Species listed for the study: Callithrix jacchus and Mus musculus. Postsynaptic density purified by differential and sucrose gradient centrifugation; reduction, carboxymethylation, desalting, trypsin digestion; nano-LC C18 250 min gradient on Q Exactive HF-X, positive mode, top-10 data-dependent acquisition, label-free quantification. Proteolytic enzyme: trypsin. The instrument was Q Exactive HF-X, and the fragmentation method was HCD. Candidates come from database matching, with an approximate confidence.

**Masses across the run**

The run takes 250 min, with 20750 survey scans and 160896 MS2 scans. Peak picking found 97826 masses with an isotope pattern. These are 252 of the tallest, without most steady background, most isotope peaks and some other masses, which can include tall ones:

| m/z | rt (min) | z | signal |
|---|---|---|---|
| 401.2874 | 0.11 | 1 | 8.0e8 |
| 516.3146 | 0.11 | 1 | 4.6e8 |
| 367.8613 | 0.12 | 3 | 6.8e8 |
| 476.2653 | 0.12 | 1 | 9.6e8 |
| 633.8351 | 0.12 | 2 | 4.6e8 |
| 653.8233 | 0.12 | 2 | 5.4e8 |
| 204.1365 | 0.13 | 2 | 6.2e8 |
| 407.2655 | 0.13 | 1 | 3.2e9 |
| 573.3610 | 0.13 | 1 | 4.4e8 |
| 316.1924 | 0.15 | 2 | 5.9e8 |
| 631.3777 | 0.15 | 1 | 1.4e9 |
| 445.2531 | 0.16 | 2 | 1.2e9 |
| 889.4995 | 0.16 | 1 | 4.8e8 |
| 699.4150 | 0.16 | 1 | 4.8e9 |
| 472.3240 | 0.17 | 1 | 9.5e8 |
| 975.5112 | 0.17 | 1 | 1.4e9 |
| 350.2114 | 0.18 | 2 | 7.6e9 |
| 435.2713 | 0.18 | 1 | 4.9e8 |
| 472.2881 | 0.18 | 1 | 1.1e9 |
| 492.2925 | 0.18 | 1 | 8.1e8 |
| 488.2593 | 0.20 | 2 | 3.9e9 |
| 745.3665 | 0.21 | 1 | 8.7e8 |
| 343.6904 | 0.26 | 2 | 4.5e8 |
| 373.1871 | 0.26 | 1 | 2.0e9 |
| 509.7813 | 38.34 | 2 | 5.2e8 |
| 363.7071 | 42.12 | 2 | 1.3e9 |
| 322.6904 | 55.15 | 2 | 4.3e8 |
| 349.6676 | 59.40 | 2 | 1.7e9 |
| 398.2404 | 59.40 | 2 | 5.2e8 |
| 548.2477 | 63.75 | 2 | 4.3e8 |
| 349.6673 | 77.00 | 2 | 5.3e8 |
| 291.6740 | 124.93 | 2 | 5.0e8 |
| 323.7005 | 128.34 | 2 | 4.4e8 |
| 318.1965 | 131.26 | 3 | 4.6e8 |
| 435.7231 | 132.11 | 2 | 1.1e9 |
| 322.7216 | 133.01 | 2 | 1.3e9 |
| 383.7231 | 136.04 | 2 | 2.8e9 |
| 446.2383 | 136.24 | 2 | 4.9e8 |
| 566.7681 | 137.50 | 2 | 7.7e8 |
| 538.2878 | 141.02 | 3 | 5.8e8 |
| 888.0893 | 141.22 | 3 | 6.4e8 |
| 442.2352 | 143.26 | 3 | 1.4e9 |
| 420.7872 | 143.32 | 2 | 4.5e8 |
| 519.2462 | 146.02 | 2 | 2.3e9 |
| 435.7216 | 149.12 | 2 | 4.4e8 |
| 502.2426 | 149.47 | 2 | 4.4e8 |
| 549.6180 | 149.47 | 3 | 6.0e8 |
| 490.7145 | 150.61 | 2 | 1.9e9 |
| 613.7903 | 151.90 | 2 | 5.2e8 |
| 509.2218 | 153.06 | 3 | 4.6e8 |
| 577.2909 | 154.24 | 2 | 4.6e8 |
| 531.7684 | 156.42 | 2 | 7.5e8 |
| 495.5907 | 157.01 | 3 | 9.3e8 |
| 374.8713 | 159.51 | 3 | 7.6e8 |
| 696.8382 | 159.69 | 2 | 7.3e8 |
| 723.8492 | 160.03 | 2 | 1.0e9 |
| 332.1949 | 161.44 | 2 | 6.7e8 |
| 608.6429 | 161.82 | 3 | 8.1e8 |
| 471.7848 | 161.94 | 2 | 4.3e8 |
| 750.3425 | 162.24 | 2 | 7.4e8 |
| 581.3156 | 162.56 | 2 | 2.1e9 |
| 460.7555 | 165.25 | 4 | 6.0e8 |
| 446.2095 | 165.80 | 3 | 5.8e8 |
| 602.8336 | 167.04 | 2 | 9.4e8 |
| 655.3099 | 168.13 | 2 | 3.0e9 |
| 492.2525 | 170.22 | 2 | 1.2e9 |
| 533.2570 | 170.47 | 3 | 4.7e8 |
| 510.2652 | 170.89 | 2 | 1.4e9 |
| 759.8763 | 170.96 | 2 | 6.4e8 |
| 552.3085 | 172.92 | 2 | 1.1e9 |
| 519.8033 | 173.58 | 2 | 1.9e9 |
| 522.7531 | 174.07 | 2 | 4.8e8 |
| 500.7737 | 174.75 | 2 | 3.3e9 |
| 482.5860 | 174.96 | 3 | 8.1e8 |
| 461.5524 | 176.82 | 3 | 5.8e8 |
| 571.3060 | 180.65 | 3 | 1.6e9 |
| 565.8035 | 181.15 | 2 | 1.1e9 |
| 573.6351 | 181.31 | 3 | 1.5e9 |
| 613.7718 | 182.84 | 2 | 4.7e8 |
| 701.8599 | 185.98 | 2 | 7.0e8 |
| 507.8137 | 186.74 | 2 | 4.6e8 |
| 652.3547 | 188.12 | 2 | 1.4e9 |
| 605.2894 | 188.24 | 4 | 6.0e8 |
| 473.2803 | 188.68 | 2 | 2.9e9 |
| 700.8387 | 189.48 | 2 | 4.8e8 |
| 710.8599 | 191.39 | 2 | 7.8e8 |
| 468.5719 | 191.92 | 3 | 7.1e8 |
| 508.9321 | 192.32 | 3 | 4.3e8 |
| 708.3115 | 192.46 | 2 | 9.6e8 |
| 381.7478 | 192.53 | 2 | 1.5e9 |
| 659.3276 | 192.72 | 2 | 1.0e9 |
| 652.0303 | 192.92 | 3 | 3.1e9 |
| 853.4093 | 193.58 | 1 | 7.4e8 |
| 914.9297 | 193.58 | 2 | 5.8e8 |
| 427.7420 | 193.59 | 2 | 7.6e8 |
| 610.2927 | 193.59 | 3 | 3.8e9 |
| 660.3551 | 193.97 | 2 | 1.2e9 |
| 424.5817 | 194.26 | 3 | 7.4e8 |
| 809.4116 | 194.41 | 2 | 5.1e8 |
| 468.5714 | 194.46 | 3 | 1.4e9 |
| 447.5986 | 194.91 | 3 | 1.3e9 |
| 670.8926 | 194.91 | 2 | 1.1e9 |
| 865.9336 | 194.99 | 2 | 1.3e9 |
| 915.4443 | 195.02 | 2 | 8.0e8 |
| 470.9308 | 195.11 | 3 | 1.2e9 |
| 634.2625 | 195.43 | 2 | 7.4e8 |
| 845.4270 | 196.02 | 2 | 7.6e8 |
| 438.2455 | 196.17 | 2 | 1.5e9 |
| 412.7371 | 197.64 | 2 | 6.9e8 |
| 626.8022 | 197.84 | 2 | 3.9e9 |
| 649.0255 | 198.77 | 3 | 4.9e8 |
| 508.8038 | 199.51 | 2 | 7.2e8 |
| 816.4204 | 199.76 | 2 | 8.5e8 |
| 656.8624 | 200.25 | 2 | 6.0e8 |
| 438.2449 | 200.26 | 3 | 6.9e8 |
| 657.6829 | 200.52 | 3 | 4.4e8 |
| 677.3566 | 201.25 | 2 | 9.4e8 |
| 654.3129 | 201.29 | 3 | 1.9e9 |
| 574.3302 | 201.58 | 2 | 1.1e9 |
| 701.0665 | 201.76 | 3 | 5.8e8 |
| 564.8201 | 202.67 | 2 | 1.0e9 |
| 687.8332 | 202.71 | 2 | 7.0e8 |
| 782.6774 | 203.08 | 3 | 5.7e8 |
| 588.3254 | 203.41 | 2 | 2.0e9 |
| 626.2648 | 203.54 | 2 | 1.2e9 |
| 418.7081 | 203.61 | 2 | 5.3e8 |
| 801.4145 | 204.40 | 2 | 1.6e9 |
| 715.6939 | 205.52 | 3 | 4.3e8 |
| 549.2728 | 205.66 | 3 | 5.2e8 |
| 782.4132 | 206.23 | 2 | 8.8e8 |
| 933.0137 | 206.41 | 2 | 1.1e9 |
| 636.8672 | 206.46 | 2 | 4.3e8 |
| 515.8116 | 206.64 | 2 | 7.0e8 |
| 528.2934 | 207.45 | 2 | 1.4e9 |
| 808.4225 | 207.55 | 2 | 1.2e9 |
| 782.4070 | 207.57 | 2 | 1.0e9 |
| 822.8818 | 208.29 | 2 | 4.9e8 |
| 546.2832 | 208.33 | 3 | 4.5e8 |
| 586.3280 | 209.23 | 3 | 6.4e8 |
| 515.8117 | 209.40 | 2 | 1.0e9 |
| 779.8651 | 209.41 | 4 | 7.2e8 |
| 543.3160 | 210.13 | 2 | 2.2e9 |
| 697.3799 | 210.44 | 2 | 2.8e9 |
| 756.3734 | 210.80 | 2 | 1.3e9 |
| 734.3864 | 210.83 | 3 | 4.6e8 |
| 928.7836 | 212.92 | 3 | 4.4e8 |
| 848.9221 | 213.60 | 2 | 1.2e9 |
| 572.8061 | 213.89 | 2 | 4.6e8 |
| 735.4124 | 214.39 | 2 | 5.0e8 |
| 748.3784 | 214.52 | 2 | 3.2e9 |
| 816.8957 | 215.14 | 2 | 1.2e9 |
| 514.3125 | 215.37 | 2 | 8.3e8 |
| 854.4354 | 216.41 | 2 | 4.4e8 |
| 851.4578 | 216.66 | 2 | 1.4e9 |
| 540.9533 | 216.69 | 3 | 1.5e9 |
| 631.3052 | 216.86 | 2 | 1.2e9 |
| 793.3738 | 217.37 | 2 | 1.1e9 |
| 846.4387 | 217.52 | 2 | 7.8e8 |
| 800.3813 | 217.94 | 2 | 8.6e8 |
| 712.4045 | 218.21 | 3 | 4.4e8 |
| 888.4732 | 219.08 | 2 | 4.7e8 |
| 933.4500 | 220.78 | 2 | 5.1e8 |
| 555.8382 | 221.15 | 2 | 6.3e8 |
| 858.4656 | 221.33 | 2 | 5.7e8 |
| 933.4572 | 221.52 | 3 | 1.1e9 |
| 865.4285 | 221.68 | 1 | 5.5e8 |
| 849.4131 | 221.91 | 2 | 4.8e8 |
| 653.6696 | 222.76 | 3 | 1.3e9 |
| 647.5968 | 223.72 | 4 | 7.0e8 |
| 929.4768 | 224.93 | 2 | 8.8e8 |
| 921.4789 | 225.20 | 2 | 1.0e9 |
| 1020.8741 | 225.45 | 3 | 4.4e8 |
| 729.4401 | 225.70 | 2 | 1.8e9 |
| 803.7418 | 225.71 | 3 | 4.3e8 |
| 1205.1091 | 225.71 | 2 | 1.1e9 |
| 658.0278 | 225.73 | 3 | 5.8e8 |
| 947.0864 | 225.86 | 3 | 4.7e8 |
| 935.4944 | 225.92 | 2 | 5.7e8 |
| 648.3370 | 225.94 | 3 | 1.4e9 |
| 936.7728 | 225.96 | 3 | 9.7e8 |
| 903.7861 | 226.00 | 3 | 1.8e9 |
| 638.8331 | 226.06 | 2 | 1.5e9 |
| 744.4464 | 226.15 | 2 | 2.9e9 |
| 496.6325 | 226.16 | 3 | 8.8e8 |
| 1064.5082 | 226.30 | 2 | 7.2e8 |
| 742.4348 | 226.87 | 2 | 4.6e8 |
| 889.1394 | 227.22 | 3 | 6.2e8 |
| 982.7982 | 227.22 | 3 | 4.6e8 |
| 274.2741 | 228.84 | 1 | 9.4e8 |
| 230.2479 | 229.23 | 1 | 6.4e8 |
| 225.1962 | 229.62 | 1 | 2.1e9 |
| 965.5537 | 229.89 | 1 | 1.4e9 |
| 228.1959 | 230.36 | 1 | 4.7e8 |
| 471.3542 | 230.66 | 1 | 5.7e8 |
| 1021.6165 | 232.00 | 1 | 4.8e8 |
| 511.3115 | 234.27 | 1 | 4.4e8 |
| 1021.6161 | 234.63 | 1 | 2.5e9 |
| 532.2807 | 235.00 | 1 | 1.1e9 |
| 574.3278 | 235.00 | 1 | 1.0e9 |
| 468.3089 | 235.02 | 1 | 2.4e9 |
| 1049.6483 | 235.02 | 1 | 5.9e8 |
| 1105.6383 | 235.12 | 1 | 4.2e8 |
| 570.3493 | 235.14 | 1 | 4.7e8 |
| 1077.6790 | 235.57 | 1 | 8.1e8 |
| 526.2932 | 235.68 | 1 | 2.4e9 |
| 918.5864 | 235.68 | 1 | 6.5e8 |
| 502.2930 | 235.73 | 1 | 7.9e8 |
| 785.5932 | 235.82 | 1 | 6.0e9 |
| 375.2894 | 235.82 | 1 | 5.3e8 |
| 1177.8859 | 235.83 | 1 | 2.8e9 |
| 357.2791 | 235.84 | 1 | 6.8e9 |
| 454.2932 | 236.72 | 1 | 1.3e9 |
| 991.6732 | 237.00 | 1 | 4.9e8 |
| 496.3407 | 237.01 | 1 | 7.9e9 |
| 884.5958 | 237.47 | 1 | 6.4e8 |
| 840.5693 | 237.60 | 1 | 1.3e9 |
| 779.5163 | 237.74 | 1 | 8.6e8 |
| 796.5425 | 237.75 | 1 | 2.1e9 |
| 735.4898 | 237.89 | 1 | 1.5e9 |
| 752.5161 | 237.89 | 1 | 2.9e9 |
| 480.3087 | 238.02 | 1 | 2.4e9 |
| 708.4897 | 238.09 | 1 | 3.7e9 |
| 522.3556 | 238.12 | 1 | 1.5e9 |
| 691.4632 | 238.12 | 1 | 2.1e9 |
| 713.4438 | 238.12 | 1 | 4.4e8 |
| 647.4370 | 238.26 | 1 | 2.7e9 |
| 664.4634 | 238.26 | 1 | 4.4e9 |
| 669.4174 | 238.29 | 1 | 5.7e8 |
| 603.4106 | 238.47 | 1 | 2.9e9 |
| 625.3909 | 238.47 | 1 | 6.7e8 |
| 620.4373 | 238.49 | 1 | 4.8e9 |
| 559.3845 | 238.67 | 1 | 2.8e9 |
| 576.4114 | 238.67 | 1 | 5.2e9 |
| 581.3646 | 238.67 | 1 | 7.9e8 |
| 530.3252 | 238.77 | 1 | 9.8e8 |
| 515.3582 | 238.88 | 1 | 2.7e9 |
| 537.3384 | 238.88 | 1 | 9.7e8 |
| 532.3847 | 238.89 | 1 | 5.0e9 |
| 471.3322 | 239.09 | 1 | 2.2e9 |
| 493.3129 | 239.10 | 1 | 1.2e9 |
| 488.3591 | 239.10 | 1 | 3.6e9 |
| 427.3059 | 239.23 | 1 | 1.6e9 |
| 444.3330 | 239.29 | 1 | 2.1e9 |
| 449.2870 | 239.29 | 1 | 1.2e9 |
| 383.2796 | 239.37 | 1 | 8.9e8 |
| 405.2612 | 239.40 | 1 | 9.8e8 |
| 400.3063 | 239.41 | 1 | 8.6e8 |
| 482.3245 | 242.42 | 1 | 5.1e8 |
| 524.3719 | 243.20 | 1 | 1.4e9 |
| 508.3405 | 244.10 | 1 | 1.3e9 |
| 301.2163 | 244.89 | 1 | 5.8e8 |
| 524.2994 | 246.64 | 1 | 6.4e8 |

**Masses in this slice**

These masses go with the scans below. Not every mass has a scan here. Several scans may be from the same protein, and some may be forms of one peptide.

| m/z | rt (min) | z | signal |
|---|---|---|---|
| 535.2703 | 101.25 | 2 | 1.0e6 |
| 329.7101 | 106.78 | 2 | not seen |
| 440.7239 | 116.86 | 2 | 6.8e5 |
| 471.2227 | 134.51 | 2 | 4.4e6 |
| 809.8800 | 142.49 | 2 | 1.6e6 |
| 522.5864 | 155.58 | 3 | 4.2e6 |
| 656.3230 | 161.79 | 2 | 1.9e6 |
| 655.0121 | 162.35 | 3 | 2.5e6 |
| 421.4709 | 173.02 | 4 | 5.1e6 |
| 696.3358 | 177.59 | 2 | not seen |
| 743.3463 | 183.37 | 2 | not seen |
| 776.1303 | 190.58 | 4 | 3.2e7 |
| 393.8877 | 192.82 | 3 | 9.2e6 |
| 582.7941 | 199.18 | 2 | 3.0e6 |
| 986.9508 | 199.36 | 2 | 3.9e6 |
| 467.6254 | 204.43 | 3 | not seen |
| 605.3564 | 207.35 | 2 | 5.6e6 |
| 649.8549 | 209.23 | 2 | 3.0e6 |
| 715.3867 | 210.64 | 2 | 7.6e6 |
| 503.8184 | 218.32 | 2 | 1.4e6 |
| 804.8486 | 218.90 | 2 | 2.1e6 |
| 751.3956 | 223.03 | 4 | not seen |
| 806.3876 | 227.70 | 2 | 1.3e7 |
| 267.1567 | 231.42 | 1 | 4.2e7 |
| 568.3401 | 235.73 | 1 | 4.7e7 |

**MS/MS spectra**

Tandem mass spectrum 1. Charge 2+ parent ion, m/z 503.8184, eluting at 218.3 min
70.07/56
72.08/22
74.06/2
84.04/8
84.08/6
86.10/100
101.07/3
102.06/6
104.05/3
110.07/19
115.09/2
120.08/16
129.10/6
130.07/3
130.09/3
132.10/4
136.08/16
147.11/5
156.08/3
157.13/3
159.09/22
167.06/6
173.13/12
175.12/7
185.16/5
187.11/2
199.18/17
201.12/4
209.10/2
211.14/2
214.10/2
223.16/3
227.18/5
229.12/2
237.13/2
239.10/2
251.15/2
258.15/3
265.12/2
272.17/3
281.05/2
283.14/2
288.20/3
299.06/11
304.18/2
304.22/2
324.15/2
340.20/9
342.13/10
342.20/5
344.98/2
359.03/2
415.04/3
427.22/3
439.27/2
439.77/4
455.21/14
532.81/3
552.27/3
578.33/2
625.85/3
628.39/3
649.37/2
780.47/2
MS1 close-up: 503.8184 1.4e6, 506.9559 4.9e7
Peptide: ILDLLVHAI, 40%
Ion assignments: 72.08 imm(V), 86.10 imm(L/I), 110.07 imm(H), 132.10 y1, 199.18 a2, 227.18 b2, 340.20 y3, 342.20 b3, 439.27 y4, 780.47 y7

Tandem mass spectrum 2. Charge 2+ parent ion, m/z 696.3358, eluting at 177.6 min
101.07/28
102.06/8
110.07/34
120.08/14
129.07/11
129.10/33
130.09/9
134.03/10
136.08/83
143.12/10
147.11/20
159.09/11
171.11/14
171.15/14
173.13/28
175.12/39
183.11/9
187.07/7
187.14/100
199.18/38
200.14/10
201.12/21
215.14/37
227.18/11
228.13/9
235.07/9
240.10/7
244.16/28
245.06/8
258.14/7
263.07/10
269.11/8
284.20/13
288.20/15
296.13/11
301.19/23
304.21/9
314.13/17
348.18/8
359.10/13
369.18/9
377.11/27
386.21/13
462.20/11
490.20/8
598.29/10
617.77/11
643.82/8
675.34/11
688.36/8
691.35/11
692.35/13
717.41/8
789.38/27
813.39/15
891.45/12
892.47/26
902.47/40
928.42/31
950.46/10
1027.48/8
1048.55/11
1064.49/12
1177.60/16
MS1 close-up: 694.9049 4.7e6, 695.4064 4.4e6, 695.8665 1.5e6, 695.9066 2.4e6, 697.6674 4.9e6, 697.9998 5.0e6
Peptide: C[Carboxymethyl]TNILNSNGELR, 99%
Ion assignments: 102.06 imm(E), 134.03 a1, 175.12 y1, 235.07 a2, 245.06 b2-18, 263.07 b2, 288.20 y2, 359.10 b3-18, 377.11 b3, 462.20 a4, 490.20 b4, 675.34 y6, 789.38 y7, 902.47 y8

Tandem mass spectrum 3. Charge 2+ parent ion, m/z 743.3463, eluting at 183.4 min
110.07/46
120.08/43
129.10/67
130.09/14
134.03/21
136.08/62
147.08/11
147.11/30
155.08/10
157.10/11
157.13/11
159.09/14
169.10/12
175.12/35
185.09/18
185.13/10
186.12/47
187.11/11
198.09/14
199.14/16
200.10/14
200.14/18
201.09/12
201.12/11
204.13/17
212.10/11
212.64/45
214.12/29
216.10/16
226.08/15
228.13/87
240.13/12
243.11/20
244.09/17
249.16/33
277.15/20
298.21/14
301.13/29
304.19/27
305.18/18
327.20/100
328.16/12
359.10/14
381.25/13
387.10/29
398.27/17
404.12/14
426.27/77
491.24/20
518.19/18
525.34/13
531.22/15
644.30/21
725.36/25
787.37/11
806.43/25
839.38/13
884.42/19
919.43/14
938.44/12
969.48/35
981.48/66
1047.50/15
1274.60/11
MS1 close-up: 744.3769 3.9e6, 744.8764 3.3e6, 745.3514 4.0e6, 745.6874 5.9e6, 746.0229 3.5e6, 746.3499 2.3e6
Peptide: QNC[Carboxymethyl]IYSTEALTGK, 99%
Ion assignments: 129.10 y1-18, 130.09 y1-17, 136.08 imm(Y), 147.11 y1, 186.12 y2-18, 187.11 y2-17, 204.13 y2, 226.08 b2-17, 243.11 b2, 305.18 y3, 387.10 b3-17, 404.12 b3, 969.48 y9

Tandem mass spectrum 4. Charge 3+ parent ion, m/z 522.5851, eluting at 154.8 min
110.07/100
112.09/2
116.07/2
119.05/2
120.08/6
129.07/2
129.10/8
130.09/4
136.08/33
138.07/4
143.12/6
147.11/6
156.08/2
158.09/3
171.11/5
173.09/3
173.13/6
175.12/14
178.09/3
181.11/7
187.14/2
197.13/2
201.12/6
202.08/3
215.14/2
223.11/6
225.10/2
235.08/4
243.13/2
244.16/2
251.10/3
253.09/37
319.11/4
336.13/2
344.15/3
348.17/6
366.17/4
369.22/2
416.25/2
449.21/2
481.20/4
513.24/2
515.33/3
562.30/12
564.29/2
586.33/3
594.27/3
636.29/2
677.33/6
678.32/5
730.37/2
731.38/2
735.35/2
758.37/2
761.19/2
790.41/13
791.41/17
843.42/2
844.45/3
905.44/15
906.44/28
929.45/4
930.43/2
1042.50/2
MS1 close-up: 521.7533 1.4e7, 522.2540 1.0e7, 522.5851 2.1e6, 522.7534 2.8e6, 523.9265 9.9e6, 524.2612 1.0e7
Peptide: SYKNNALNPEEMR, 95%
Ion assignments: 112.09 imm(R-17), 136.08 imm(Y), 158.09 y1-17, 175.12 y1, 223.11 a2, 251.10 b2, 594.27 y10(2+), 678.32 b6, 791.41 b7, 905.44 b8
Looks chimeric with: HDLDLIC[Carboxymethyl]R, charge 2, m/z 521.75; its peaks: 253.09 b2, 336.13 y2, 366.17 b3, 481.20 b4, 562.30 y4, 677.33 y5, 790.41 y6

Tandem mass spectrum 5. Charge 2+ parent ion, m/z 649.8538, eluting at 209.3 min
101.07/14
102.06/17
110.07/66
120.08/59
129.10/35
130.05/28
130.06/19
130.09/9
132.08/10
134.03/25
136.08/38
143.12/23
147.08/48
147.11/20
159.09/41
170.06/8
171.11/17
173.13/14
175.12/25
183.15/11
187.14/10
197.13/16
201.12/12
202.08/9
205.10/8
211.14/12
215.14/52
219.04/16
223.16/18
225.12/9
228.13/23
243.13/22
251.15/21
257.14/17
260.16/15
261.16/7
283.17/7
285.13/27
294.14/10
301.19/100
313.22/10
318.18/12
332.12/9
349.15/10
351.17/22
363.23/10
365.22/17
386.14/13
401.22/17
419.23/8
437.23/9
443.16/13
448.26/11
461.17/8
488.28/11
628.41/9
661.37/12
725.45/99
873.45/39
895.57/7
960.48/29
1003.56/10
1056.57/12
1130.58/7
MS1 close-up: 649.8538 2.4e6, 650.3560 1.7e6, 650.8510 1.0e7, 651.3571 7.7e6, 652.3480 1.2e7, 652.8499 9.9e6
Peptide: ELC[Carboxymethyl]GLPPIASLK, 99%
Ion assignments: 102.06 a1, 129.10 y1-18, 130.09 y1-17, 147.11 y1, 215.14 a2, 225.12 b2-18, 243.13 b2, 332.12 internal LC[Carboxymethyl]G, 363.23 y7(2+), 365.22 internal GLPP, 386.14 b3-18, 443.16 b4-18, 461.17 b4, 628.41 y6, 725.45 y7, 895.57 y9, 1056.57 y10

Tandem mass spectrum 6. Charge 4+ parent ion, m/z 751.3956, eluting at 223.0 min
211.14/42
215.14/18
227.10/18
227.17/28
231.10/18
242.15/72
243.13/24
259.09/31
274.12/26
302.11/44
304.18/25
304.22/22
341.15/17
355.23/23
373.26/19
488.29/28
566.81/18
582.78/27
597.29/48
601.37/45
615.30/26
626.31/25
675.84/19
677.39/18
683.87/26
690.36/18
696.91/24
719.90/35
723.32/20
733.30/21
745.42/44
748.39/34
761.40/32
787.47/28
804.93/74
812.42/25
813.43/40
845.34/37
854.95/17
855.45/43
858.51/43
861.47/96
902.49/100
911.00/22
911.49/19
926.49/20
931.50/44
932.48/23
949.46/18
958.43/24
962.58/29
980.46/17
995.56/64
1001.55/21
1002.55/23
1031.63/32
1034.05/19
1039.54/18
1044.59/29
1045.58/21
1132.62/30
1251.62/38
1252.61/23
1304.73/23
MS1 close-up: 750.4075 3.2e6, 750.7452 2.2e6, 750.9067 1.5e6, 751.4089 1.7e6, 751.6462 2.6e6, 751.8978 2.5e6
Peptide: EEVKEPPGTNTVILEYAHHLSQEILR, 90%
Ion assignments: 231.10 a2, 259.09 b2, 566.81 y9(2+), 582.78 b11-18(2+), 597.29 b5-18, 615.30 b5, 683.87 y11(2+), 745.42 y6, 748.39 y12(2+), 804.93 y13(2+), 858.51 y7, 861.47 y14(2+), 902.49 y15-17(2+), 911.00 y15(2+), 949.46 b9-18, 995.56 y8, 1132.62 y9

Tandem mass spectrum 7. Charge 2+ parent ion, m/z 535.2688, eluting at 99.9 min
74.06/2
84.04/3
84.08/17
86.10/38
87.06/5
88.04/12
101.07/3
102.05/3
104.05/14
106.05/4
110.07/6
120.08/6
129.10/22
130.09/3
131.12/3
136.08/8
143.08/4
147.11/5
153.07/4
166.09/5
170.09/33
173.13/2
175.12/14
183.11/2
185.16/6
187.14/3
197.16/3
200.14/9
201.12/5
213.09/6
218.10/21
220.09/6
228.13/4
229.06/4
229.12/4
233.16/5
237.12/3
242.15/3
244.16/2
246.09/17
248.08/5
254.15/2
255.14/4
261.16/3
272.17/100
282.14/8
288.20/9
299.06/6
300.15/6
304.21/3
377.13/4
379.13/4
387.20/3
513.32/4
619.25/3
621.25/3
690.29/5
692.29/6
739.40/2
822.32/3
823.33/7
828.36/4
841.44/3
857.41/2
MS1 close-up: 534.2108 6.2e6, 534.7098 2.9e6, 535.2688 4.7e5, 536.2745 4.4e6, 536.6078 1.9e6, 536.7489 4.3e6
Peptide: KIYC[Carboxymethyl]TDLR, 90%
Ion assignments: 74.06 imm(T), 84.08 imm(K-17), 86.10 imm(L/I), 88.04 imm(D), 136.08 imm(Y), 175.12 y1, 288.20 y2, 828.36 y6
Looks chimeric with: NMMAAC[Carboxymethyl]DPR, charge 2, m/z 533.71; its peaks: 246.09 b2, 272.17 y2, 377.13 b3, 387.20 y3, 619.25 y5, 690.29 y6

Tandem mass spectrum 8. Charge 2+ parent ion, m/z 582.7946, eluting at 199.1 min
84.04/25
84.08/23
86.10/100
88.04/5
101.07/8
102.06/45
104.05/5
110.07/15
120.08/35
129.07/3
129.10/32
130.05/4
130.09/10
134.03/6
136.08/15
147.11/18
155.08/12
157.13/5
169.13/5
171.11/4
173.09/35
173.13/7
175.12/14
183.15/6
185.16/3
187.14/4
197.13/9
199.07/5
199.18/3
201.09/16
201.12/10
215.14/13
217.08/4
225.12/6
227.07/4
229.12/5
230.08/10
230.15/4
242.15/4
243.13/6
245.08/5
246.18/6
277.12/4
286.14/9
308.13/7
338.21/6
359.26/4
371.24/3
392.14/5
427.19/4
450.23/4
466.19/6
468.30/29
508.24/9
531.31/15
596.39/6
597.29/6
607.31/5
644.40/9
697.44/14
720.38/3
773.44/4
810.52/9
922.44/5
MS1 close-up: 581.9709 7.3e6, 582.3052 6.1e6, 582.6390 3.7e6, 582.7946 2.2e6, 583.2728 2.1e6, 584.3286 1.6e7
Peptide: ELSDLVSIC[Carboxymethyl]K, 99%
Ion assignments: 84.04 imm(E-18), 84.08 imm(K-17), 86.10 imm(L/I), 88.04 imm(D), 102.06 a1, 129.10 y1-18, 130.09 y1-17, 147.11 y1, 215.14 a2, 225.12 b2-18, 243.13 b2, 308.13 y2, 427.19 b4-18, 508.24 y4, 607.31 y5, 720.38 y6, 922.44 y8

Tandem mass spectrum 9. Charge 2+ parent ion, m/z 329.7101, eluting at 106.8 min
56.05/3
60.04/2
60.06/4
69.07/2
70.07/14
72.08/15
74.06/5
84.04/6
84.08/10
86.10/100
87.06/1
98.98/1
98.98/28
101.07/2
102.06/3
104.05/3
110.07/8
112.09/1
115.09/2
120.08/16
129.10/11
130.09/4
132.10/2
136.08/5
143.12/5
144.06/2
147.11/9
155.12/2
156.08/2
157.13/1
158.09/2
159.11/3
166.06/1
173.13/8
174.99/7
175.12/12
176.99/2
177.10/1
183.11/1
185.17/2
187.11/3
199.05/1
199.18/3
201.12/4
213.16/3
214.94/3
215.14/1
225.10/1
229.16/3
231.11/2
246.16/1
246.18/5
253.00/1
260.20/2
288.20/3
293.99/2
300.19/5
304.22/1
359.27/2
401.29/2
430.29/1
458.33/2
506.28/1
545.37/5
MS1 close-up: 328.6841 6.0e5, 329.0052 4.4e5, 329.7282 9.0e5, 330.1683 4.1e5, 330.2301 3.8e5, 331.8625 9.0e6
Peptide: no reliable match

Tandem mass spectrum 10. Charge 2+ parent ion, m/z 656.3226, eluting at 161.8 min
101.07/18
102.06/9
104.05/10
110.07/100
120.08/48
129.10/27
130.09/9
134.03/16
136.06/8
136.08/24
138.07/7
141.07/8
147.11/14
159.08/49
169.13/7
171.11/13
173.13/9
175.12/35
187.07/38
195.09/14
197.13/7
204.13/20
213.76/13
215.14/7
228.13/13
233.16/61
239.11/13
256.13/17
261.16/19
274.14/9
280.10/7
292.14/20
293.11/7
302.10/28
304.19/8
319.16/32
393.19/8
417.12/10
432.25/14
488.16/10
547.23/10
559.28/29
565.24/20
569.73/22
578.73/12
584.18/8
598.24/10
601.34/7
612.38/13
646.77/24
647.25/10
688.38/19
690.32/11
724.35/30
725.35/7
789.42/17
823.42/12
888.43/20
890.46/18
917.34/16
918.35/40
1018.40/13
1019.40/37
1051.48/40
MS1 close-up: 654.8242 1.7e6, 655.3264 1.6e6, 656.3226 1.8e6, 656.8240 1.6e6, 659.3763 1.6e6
Peptide: FIC[Carboxymethyl]TTSAIQNR, 99%
Ion assignments: 101.07 imm(Q), 120.08 imm(F), 175.12 y1, 233.16 a2, 261.16 b2, 601.34 y5, 688.38 y6, 789.42 y7, 890.46 y8, 1051.48 y9
Looks chimeric with: DADDAVYELDGK, charge 2, m/z 655.79; its peaks: 147.11 y1, 187.07 b2, 204.13 y2, 302.10 b3, 319.16 y3, 417.12 b4, 432.25 y4, 488.16 b5, 724.35 y6, 823.42 y7

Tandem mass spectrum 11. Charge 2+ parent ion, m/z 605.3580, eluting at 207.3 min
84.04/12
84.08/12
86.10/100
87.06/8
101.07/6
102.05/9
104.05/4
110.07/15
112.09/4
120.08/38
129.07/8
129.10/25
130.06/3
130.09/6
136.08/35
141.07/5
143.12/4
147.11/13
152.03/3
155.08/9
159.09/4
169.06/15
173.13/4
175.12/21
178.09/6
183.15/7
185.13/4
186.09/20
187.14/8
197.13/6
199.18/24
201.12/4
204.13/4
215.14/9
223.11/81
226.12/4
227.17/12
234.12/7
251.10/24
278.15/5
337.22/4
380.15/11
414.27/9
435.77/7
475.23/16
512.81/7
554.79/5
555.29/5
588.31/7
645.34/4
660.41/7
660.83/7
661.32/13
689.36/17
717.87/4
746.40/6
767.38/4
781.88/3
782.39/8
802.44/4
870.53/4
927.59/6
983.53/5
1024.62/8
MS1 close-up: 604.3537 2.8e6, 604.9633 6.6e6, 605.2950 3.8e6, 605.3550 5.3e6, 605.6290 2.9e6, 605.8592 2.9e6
Peptide: GQPGPIGVLLMK, 99%
Ion assignments: 84.04 imm(Q-17), 84.08 imm(K-17), 86.10 imm(L/I), 101.07 imm(Q), 104.05 imm(M), 129.10 y1-18, 130.09 y1-17, 147.11 y1, 169.06 b2-17, 186.09 b2, 278.15 y2, 435.77 y8(2+), 512.81 y10(2+), 660.41 y6, 689.36 b8-17, 802.44 b9-17, 1024.62 y10

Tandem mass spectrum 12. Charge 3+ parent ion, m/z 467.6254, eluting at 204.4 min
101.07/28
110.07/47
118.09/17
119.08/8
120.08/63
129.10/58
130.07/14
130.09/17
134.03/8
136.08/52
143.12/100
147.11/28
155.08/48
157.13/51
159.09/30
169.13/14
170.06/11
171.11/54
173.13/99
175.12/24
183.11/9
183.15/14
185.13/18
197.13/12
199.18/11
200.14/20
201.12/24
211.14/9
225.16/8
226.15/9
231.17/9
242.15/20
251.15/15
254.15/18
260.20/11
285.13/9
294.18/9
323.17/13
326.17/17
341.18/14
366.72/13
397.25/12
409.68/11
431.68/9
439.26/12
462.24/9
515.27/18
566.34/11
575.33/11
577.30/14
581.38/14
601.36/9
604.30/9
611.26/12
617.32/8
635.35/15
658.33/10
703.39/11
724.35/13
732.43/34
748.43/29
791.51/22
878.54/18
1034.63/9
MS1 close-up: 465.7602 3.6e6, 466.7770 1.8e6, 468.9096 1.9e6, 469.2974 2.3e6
Peptide: GIVPGVSPLALHIK, 99%
Ion assignments: 110.07 imm(H), 129.10 y1-18, 130.09 y1-17, 143.12 a2, 147.11 y1, 171.11 b2, 254.15 internal VPG, 260.20 y2, 341.18 internal PGVS, 397.25 y3, 566.34 y11(2+), 581.38 y5, 791.51 y7, 878.54 y8, 1034.63 y10

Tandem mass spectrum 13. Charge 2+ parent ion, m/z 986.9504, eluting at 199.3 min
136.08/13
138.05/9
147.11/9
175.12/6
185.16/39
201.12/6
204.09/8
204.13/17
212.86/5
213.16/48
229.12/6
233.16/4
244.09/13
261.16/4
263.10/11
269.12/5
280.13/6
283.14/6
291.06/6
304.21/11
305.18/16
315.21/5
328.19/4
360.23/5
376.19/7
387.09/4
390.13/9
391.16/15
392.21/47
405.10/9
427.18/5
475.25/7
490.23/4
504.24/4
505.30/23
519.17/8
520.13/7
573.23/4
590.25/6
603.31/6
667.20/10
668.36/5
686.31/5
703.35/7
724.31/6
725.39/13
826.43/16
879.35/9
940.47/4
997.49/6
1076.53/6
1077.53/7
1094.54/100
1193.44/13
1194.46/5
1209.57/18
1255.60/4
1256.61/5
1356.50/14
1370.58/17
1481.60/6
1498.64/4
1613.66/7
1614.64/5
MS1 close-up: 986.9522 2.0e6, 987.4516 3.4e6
Peptide: VLFDQC[Carboxymethyl]DPGNTGYISTGK, 99%
Ion assignments: 136.08 imm(Y), 147.11 y1, 185.16 a2, 201.12 internal IS, 204.13 y2, 213.16 b2, 233.16 internal LF-28, 244.09 internal DQ, 261.16 internal LF, 263.10 internal FD, 269.12 internal PGN, 305.18 y3, 360.23 b3, 376.19 internal LFD, 391.16 internal FDQ, 392.21 y4, 405.10 internal DQC[Carboxymethyl], 475.25 b4, 504.24 internal LFDQ, 505.30 y5, 590.25 internal PGNTGY, 603.31 b5, 668.36 y6, 725.39 y7, 826.43 y8, 879.35 b7, 940.47 y9, 997.49 y10, 1076.53 y11-18, 1077.53 y11-18 M+1, 1094.54 y11, 1209.57 y12, 1370.58 y13, 1498.64 y14, 1613.66 y15

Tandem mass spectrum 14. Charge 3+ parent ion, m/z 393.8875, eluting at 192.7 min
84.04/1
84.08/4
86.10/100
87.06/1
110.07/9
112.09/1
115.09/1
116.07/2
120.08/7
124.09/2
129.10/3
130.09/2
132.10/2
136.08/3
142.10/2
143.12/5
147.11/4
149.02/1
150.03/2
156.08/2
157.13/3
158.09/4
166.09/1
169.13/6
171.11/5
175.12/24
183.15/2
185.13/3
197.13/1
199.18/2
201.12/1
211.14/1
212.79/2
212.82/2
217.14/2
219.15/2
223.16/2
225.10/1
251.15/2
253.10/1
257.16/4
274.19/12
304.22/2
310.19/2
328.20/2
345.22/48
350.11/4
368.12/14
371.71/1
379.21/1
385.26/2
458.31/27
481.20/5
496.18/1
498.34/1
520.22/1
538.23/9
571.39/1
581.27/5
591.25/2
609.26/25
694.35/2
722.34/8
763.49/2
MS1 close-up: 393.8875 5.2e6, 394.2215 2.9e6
Peptide: DDHIGALLAVR, 99%
Ion assignments: 86.10 imm(L/I), 110.07 imm(H), 112.09 imm(R-17), 143.12 internal IG-28, 157.13 internal AL-28, 158.09 y1-17, 171.11 internal IG, 175.12 y1, 185.13 internal AL, 223.16 internal HI-28, 251.15 internal HI, 257.16 y2-17, 274.19 y2, 328.20 y3-17, 345.22 y3, 350.11 b3-18, 368.12 b3, 379.21 internal HIGA, 458.31 y4, 481.20 b4, 520.22 b5-18, 538.23 b5, 571.39 y5, 581.27 a6, 591.25 b6-18, 609.26 b6, 694.35 a7, 722.34 b7

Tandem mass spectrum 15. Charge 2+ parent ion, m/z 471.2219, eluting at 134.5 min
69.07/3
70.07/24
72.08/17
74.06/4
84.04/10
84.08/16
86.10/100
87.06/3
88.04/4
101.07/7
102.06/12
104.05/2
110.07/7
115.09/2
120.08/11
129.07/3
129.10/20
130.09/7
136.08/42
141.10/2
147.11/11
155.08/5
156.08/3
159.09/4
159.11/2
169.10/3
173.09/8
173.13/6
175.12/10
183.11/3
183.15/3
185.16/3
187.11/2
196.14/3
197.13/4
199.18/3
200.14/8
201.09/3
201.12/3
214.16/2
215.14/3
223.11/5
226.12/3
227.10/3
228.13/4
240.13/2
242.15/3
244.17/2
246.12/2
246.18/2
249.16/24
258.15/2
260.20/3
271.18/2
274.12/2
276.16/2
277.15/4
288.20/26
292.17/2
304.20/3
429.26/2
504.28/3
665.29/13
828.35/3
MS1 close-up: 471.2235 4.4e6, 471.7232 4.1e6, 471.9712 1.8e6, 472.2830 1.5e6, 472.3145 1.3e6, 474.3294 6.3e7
Relative to scan 7, this peptide measures about 128.09 Da lighter. Recurring here: that scan's y1, y2 and y6.
Peptide: IYC[Carboxymethyl]TDLR, 98%
Ion assignments: 74.06 imm(T), 86.10 imm(L/I), 88.04 imm(D), 136.08 imm(Y), 175.12 y1, 249.16 a2, 271.18 y2-17, 277.15 b2, 288.20 y2, 504.28 y4, 665.29 y5, 828.35 y6

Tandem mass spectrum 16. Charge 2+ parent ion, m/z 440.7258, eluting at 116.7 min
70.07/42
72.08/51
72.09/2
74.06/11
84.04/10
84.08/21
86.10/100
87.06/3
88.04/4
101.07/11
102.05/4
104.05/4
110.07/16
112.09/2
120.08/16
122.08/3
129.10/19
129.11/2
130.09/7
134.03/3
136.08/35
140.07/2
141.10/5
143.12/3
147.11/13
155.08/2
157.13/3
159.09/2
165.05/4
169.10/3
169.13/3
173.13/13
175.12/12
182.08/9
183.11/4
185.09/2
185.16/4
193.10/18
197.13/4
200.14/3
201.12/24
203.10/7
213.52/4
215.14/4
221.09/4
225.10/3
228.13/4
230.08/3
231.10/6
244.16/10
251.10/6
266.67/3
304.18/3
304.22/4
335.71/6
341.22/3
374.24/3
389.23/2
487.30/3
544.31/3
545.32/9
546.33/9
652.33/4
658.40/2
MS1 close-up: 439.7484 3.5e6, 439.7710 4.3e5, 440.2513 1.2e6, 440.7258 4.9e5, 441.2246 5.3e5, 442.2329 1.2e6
Peptide: not identified

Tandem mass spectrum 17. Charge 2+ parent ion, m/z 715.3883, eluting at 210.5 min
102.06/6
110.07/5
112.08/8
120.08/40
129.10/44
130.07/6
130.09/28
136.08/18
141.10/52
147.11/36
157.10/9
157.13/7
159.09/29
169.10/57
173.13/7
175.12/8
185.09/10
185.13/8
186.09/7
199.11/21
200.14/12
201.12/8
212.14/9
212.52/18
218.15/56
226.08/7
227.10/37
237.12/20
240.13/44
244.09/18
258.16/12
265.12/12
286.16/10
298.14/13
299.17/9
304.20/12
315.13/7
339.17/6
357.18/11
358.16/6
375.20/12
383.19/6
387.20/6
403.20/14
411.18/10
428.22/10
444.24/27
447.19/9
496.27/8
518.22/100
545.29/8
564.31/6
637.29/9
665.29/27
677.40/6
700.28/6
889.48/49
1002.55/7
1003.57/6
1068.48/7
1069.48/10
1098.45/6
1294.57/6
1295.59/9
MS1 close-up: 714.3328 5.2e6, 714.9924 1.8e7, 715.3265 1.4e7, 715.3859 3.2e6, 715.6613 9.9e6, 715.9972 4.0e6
Peptide: LANELPDLFQAAK, 99%
Ion assignments: 102.06 imm(E), 120.08 imm(F), 129.10 y1-18, 130.09 y1-17, 147.11 y1, 157.13 a2, 185.13 b2, 200.14 y2-18, 201.12 y2-17, 218.15 y2, 299.17 b3, 315.13 internal ANE, 339.17 internal NEL-18, 357.18 internal NEL, 411.18 b4-17, 428.22 b4, 564.31 y5, 677.40 y6, 889.48 y8, 1002.55 y9

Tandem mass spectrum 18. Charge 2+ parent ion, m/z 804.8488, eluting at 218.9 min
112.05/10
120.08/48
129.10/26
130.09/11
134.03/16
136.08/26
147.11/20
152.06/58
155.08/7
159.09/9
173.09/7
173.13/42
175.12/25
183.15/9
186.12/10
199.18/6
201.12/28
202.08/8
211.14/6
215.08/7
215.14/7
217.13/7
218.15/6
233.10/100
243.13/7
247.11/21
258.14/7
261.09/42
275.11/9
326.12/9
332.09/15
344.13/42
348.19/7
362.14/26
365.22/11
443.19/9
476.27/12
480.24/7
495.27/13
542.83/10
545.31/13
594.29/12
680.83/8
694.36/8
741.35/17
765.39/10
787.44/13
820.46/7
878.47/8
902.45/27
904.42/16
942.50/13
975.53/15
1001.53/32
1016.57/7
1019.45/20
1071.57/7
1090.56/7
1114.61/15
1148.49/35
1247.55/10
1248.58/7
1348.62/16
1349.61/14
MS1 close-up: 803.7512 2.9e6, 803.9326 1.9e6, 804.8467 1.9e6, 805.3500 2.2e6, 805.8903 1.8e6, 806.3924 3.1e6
Peptide: C[Carboxymethyl]VTVEDYFNDFAK, 99%
Ion assignments: 120.08 imm(F), 129.10 y1-18, 130.09 y1-17, 134.03 a1, 136.08 imm(Y), 147.11 y1, 201.12 y2-17, 218.15 y2, 233.10 a2, 261.09 b2, 344.13 b3-18, 348.19 y3-17, 362.14 b3, 365.22 y3, 443.19 b4-18, 480.24 y4, 594.29 y5, 741.35 y6, 904.42 y7, 1019.45 y8, 1148.49 y9, 1247.55 y10

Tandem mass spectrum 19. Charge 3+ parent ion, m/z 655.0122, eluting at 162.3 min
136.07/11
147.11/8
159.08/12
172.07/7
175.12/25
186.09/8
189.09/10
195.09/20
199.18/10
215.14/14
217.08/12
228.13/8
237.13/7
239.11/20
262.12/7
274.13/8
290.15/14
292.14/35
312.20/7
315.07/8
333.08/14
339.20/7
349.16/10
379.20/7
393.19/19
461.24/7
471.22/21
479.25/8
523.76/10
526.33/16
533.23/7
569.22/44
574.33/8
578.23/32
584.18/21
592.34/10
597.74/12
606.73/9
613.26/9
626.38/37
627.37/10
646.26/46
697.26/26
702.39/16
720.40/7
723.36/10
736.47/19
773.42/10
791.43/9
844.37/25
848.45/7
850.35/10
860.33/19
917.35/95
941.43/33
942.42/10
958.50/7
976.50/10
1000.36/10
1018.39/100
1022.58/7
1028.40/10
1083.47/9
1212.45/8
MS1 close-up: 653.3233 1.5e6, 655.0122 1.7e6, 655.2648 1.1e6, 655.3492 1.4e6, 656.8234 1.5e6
Peptide: KVQVAPLQASPPVDQDDR, 90%
Ion assignments: 175.12 y1, 290.15 y2, 312.20 b6(2+), 339.20 b3-17, 471.22 y8(2+), 526.33 b5, 533.23 y4, 736.47 b7, 844.37 y7, 941.43 y8

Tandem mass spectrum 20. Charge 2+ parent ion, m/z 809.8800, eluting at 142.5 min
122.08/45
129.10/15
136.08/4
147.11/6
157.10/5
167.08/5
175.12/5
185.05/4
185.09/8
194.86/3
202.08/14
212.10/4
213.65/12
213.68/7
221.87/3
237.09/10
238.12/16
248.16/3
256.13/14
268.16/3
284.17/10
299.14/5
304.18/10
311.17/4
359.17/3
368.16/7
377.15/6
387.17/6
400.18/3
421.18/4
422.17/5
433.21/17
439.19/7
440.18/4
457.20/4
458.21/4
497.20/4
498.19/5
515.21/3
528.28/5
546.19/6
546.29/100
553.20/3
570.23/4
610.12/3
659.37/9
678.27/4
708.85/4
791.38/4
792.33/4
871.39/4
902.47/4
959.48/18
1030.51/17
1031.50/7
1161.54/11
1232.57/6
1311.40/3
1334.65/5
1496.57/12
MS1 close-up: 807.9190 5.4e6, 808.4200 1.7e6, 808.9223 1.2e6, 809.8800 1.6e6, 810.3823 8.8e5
Peptide: SNPSAMAGNEIPGGSTK picked at isotope +1, 99%
Ion assignments: 129.10 y1-18, 147.11 y1, 157.10 internal PS-28, 167.08 internal PS-18, 185.05 b2-17, 185.09 internal PS, 202.08 b2, 212.10 internal NP, 238.12 internal PSA-18, 248.16 y2, 256.13 internal PSA, 268.16 internal IPG, 299.14 b3, 368.16 b4-18, 387.17 internal PSAM, 400.18 internal PGGST, 439.19 b5-18, 440.18 b5-17, 457.20 b5, 458.21 internal PSAMA, 528.28 y6-18, 546.29 y6, 570.23 b6-18, 659.37 y7, 708.85 y15(2+), 902.47 y9, 959.48 y10, 1030.51 y11, 1161.54 y12, 1232.57 y13

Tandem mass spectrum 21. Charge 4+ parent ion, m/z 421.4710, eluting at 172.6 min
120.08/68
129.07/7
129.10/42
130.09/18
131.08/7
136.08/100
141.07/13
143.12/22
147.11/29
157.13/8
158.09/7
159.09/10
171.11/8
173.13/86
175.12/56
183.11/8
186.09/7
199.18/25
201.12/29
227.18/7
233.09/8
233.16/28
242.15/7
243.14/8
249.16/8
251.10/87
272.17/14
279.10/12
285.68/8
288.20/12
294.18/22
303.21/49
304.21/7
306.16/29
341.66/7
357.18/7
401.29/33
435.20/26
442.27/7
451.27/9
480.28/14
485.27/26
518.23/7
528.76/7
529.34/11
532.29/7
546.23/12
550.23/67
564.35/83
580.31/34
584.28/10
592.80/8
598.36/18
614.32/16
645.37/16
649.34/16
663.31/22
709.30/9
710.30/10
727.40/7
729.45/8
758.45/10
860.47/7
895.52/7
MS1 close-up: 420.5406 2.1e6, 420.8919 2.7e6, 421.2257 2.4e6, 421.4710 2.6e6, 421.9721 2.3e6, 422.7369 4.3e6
Peptide: GGASIIQC[Carboxymethyl]HILNDKR, 90%
Ion assignments: 158.09 a3, 175.12 y1, 186.09 b3, 303.21 y2, 528.76 y8(2+), 532.29 y4, 584.28 y9-17(2+), 592.80 y9(2+), 645.37 y5, 649.34 y10(2+), 758.45 y6, 895.52 y7

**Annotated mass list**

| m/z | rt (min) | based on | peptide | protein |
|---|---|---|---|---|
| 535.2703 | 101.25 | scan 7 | KIYC[Carboxymethyl]TDLR | Wdr48 |
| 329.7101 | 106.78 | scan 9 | unknown | - |
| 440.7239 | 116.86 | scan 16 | unknown | - |
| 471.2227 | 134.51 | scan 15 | IYC[Carboxymethyl]TDLR | Wdr48 |
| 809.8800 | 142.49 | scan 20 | SNPSAMAGNEIPGGSTK picked at isotope +1 | TJP2 |
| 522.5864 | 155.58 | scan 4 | SYKNNALNPEEMR | Kpna6 |
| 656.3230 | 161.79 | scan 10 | FIC[Carboxymethyl]TTSAIQNR | ACLY |
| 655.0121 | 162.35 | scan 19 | KVQVAPLQASPPVDQDDR | TJP2 |
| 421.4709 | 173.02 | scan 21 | GGASIIQC[Carboxymethyl]HILNDKR | Wdr48 |
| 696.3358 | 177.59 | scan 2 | C[Carboxymethyl]TNILNSNGELR | ATP2B3 |
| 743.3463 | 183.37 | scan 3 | QNC[Carboxymethyl]IYSTEALTGK | KCNB1 |
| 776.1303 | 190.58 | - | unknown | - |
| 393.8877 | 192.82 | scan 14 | DDHIGALLAVR | EXOC3 |
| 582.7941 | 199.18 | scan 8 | ELSDLVSIC[Carboxymethyl]K | PLCL1 |
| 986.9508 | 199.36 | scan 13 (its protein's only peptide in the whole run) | VLFDQC[Carboxymethyl]DPGNTGYISTGK | RHBDL3 (rests on one peptide) |
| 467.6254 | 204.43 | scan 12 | GIVPGVSPLALHIK | PLCL1 |
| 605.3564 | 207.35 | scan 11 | GQPGPIGVLLMK | TJP2 |
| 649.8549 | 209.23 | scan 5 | ELC[Carboxymethyl]GLPPIASLK | PLCL1 |
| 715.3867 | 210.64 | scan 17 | LANELPDLFQAAK | TJP2 |
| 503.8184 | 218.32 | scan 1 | ILDLLVHAI (only a guess) | ATP2B3, if the peptide is right |
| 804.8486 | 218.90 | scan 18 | C[Carboxymethyl]VTVEDYFNDFAK | EXOC3 |
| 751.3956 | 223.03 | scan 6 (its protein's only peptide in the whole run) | EEVKEPPGTNTVILEYAHHLSQEILR | C2orf88 (rests on one peptide) |
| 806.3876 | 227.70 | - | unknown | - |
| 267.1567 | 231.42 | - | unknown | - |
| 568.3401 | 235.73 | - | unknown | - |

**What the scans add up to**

- Scans 5, 8 and 12: 3 peptides of Phosphoinositide phospholipase C (PLCL1, U3EJ48). These scans cover residues 584-593, 713-726 and 913-924 of its 1095 residues.
- Scans 7, 15 and 21: 3 peptides of WD repeat-containing protein 48 (Wdr48, Q8BH57, Mus musculus). These scans cover residues 275-282 and 359-373 of its 676 residues.
- Scans 11, 17, 19 and 20: 4 peptides of Tight junction protein 2 (TJP2, A0A5F4WGE5). These scans cover residues 180-197, 362-373, 808-820 and 1078-1094 of its 1251 residues.
- Scans 14 and 18: 2 peptides of Exocyst complex component 3 (EXOC3, U3F3N2). These scans cover residues 573-585 and 690-700 of its 745 residues.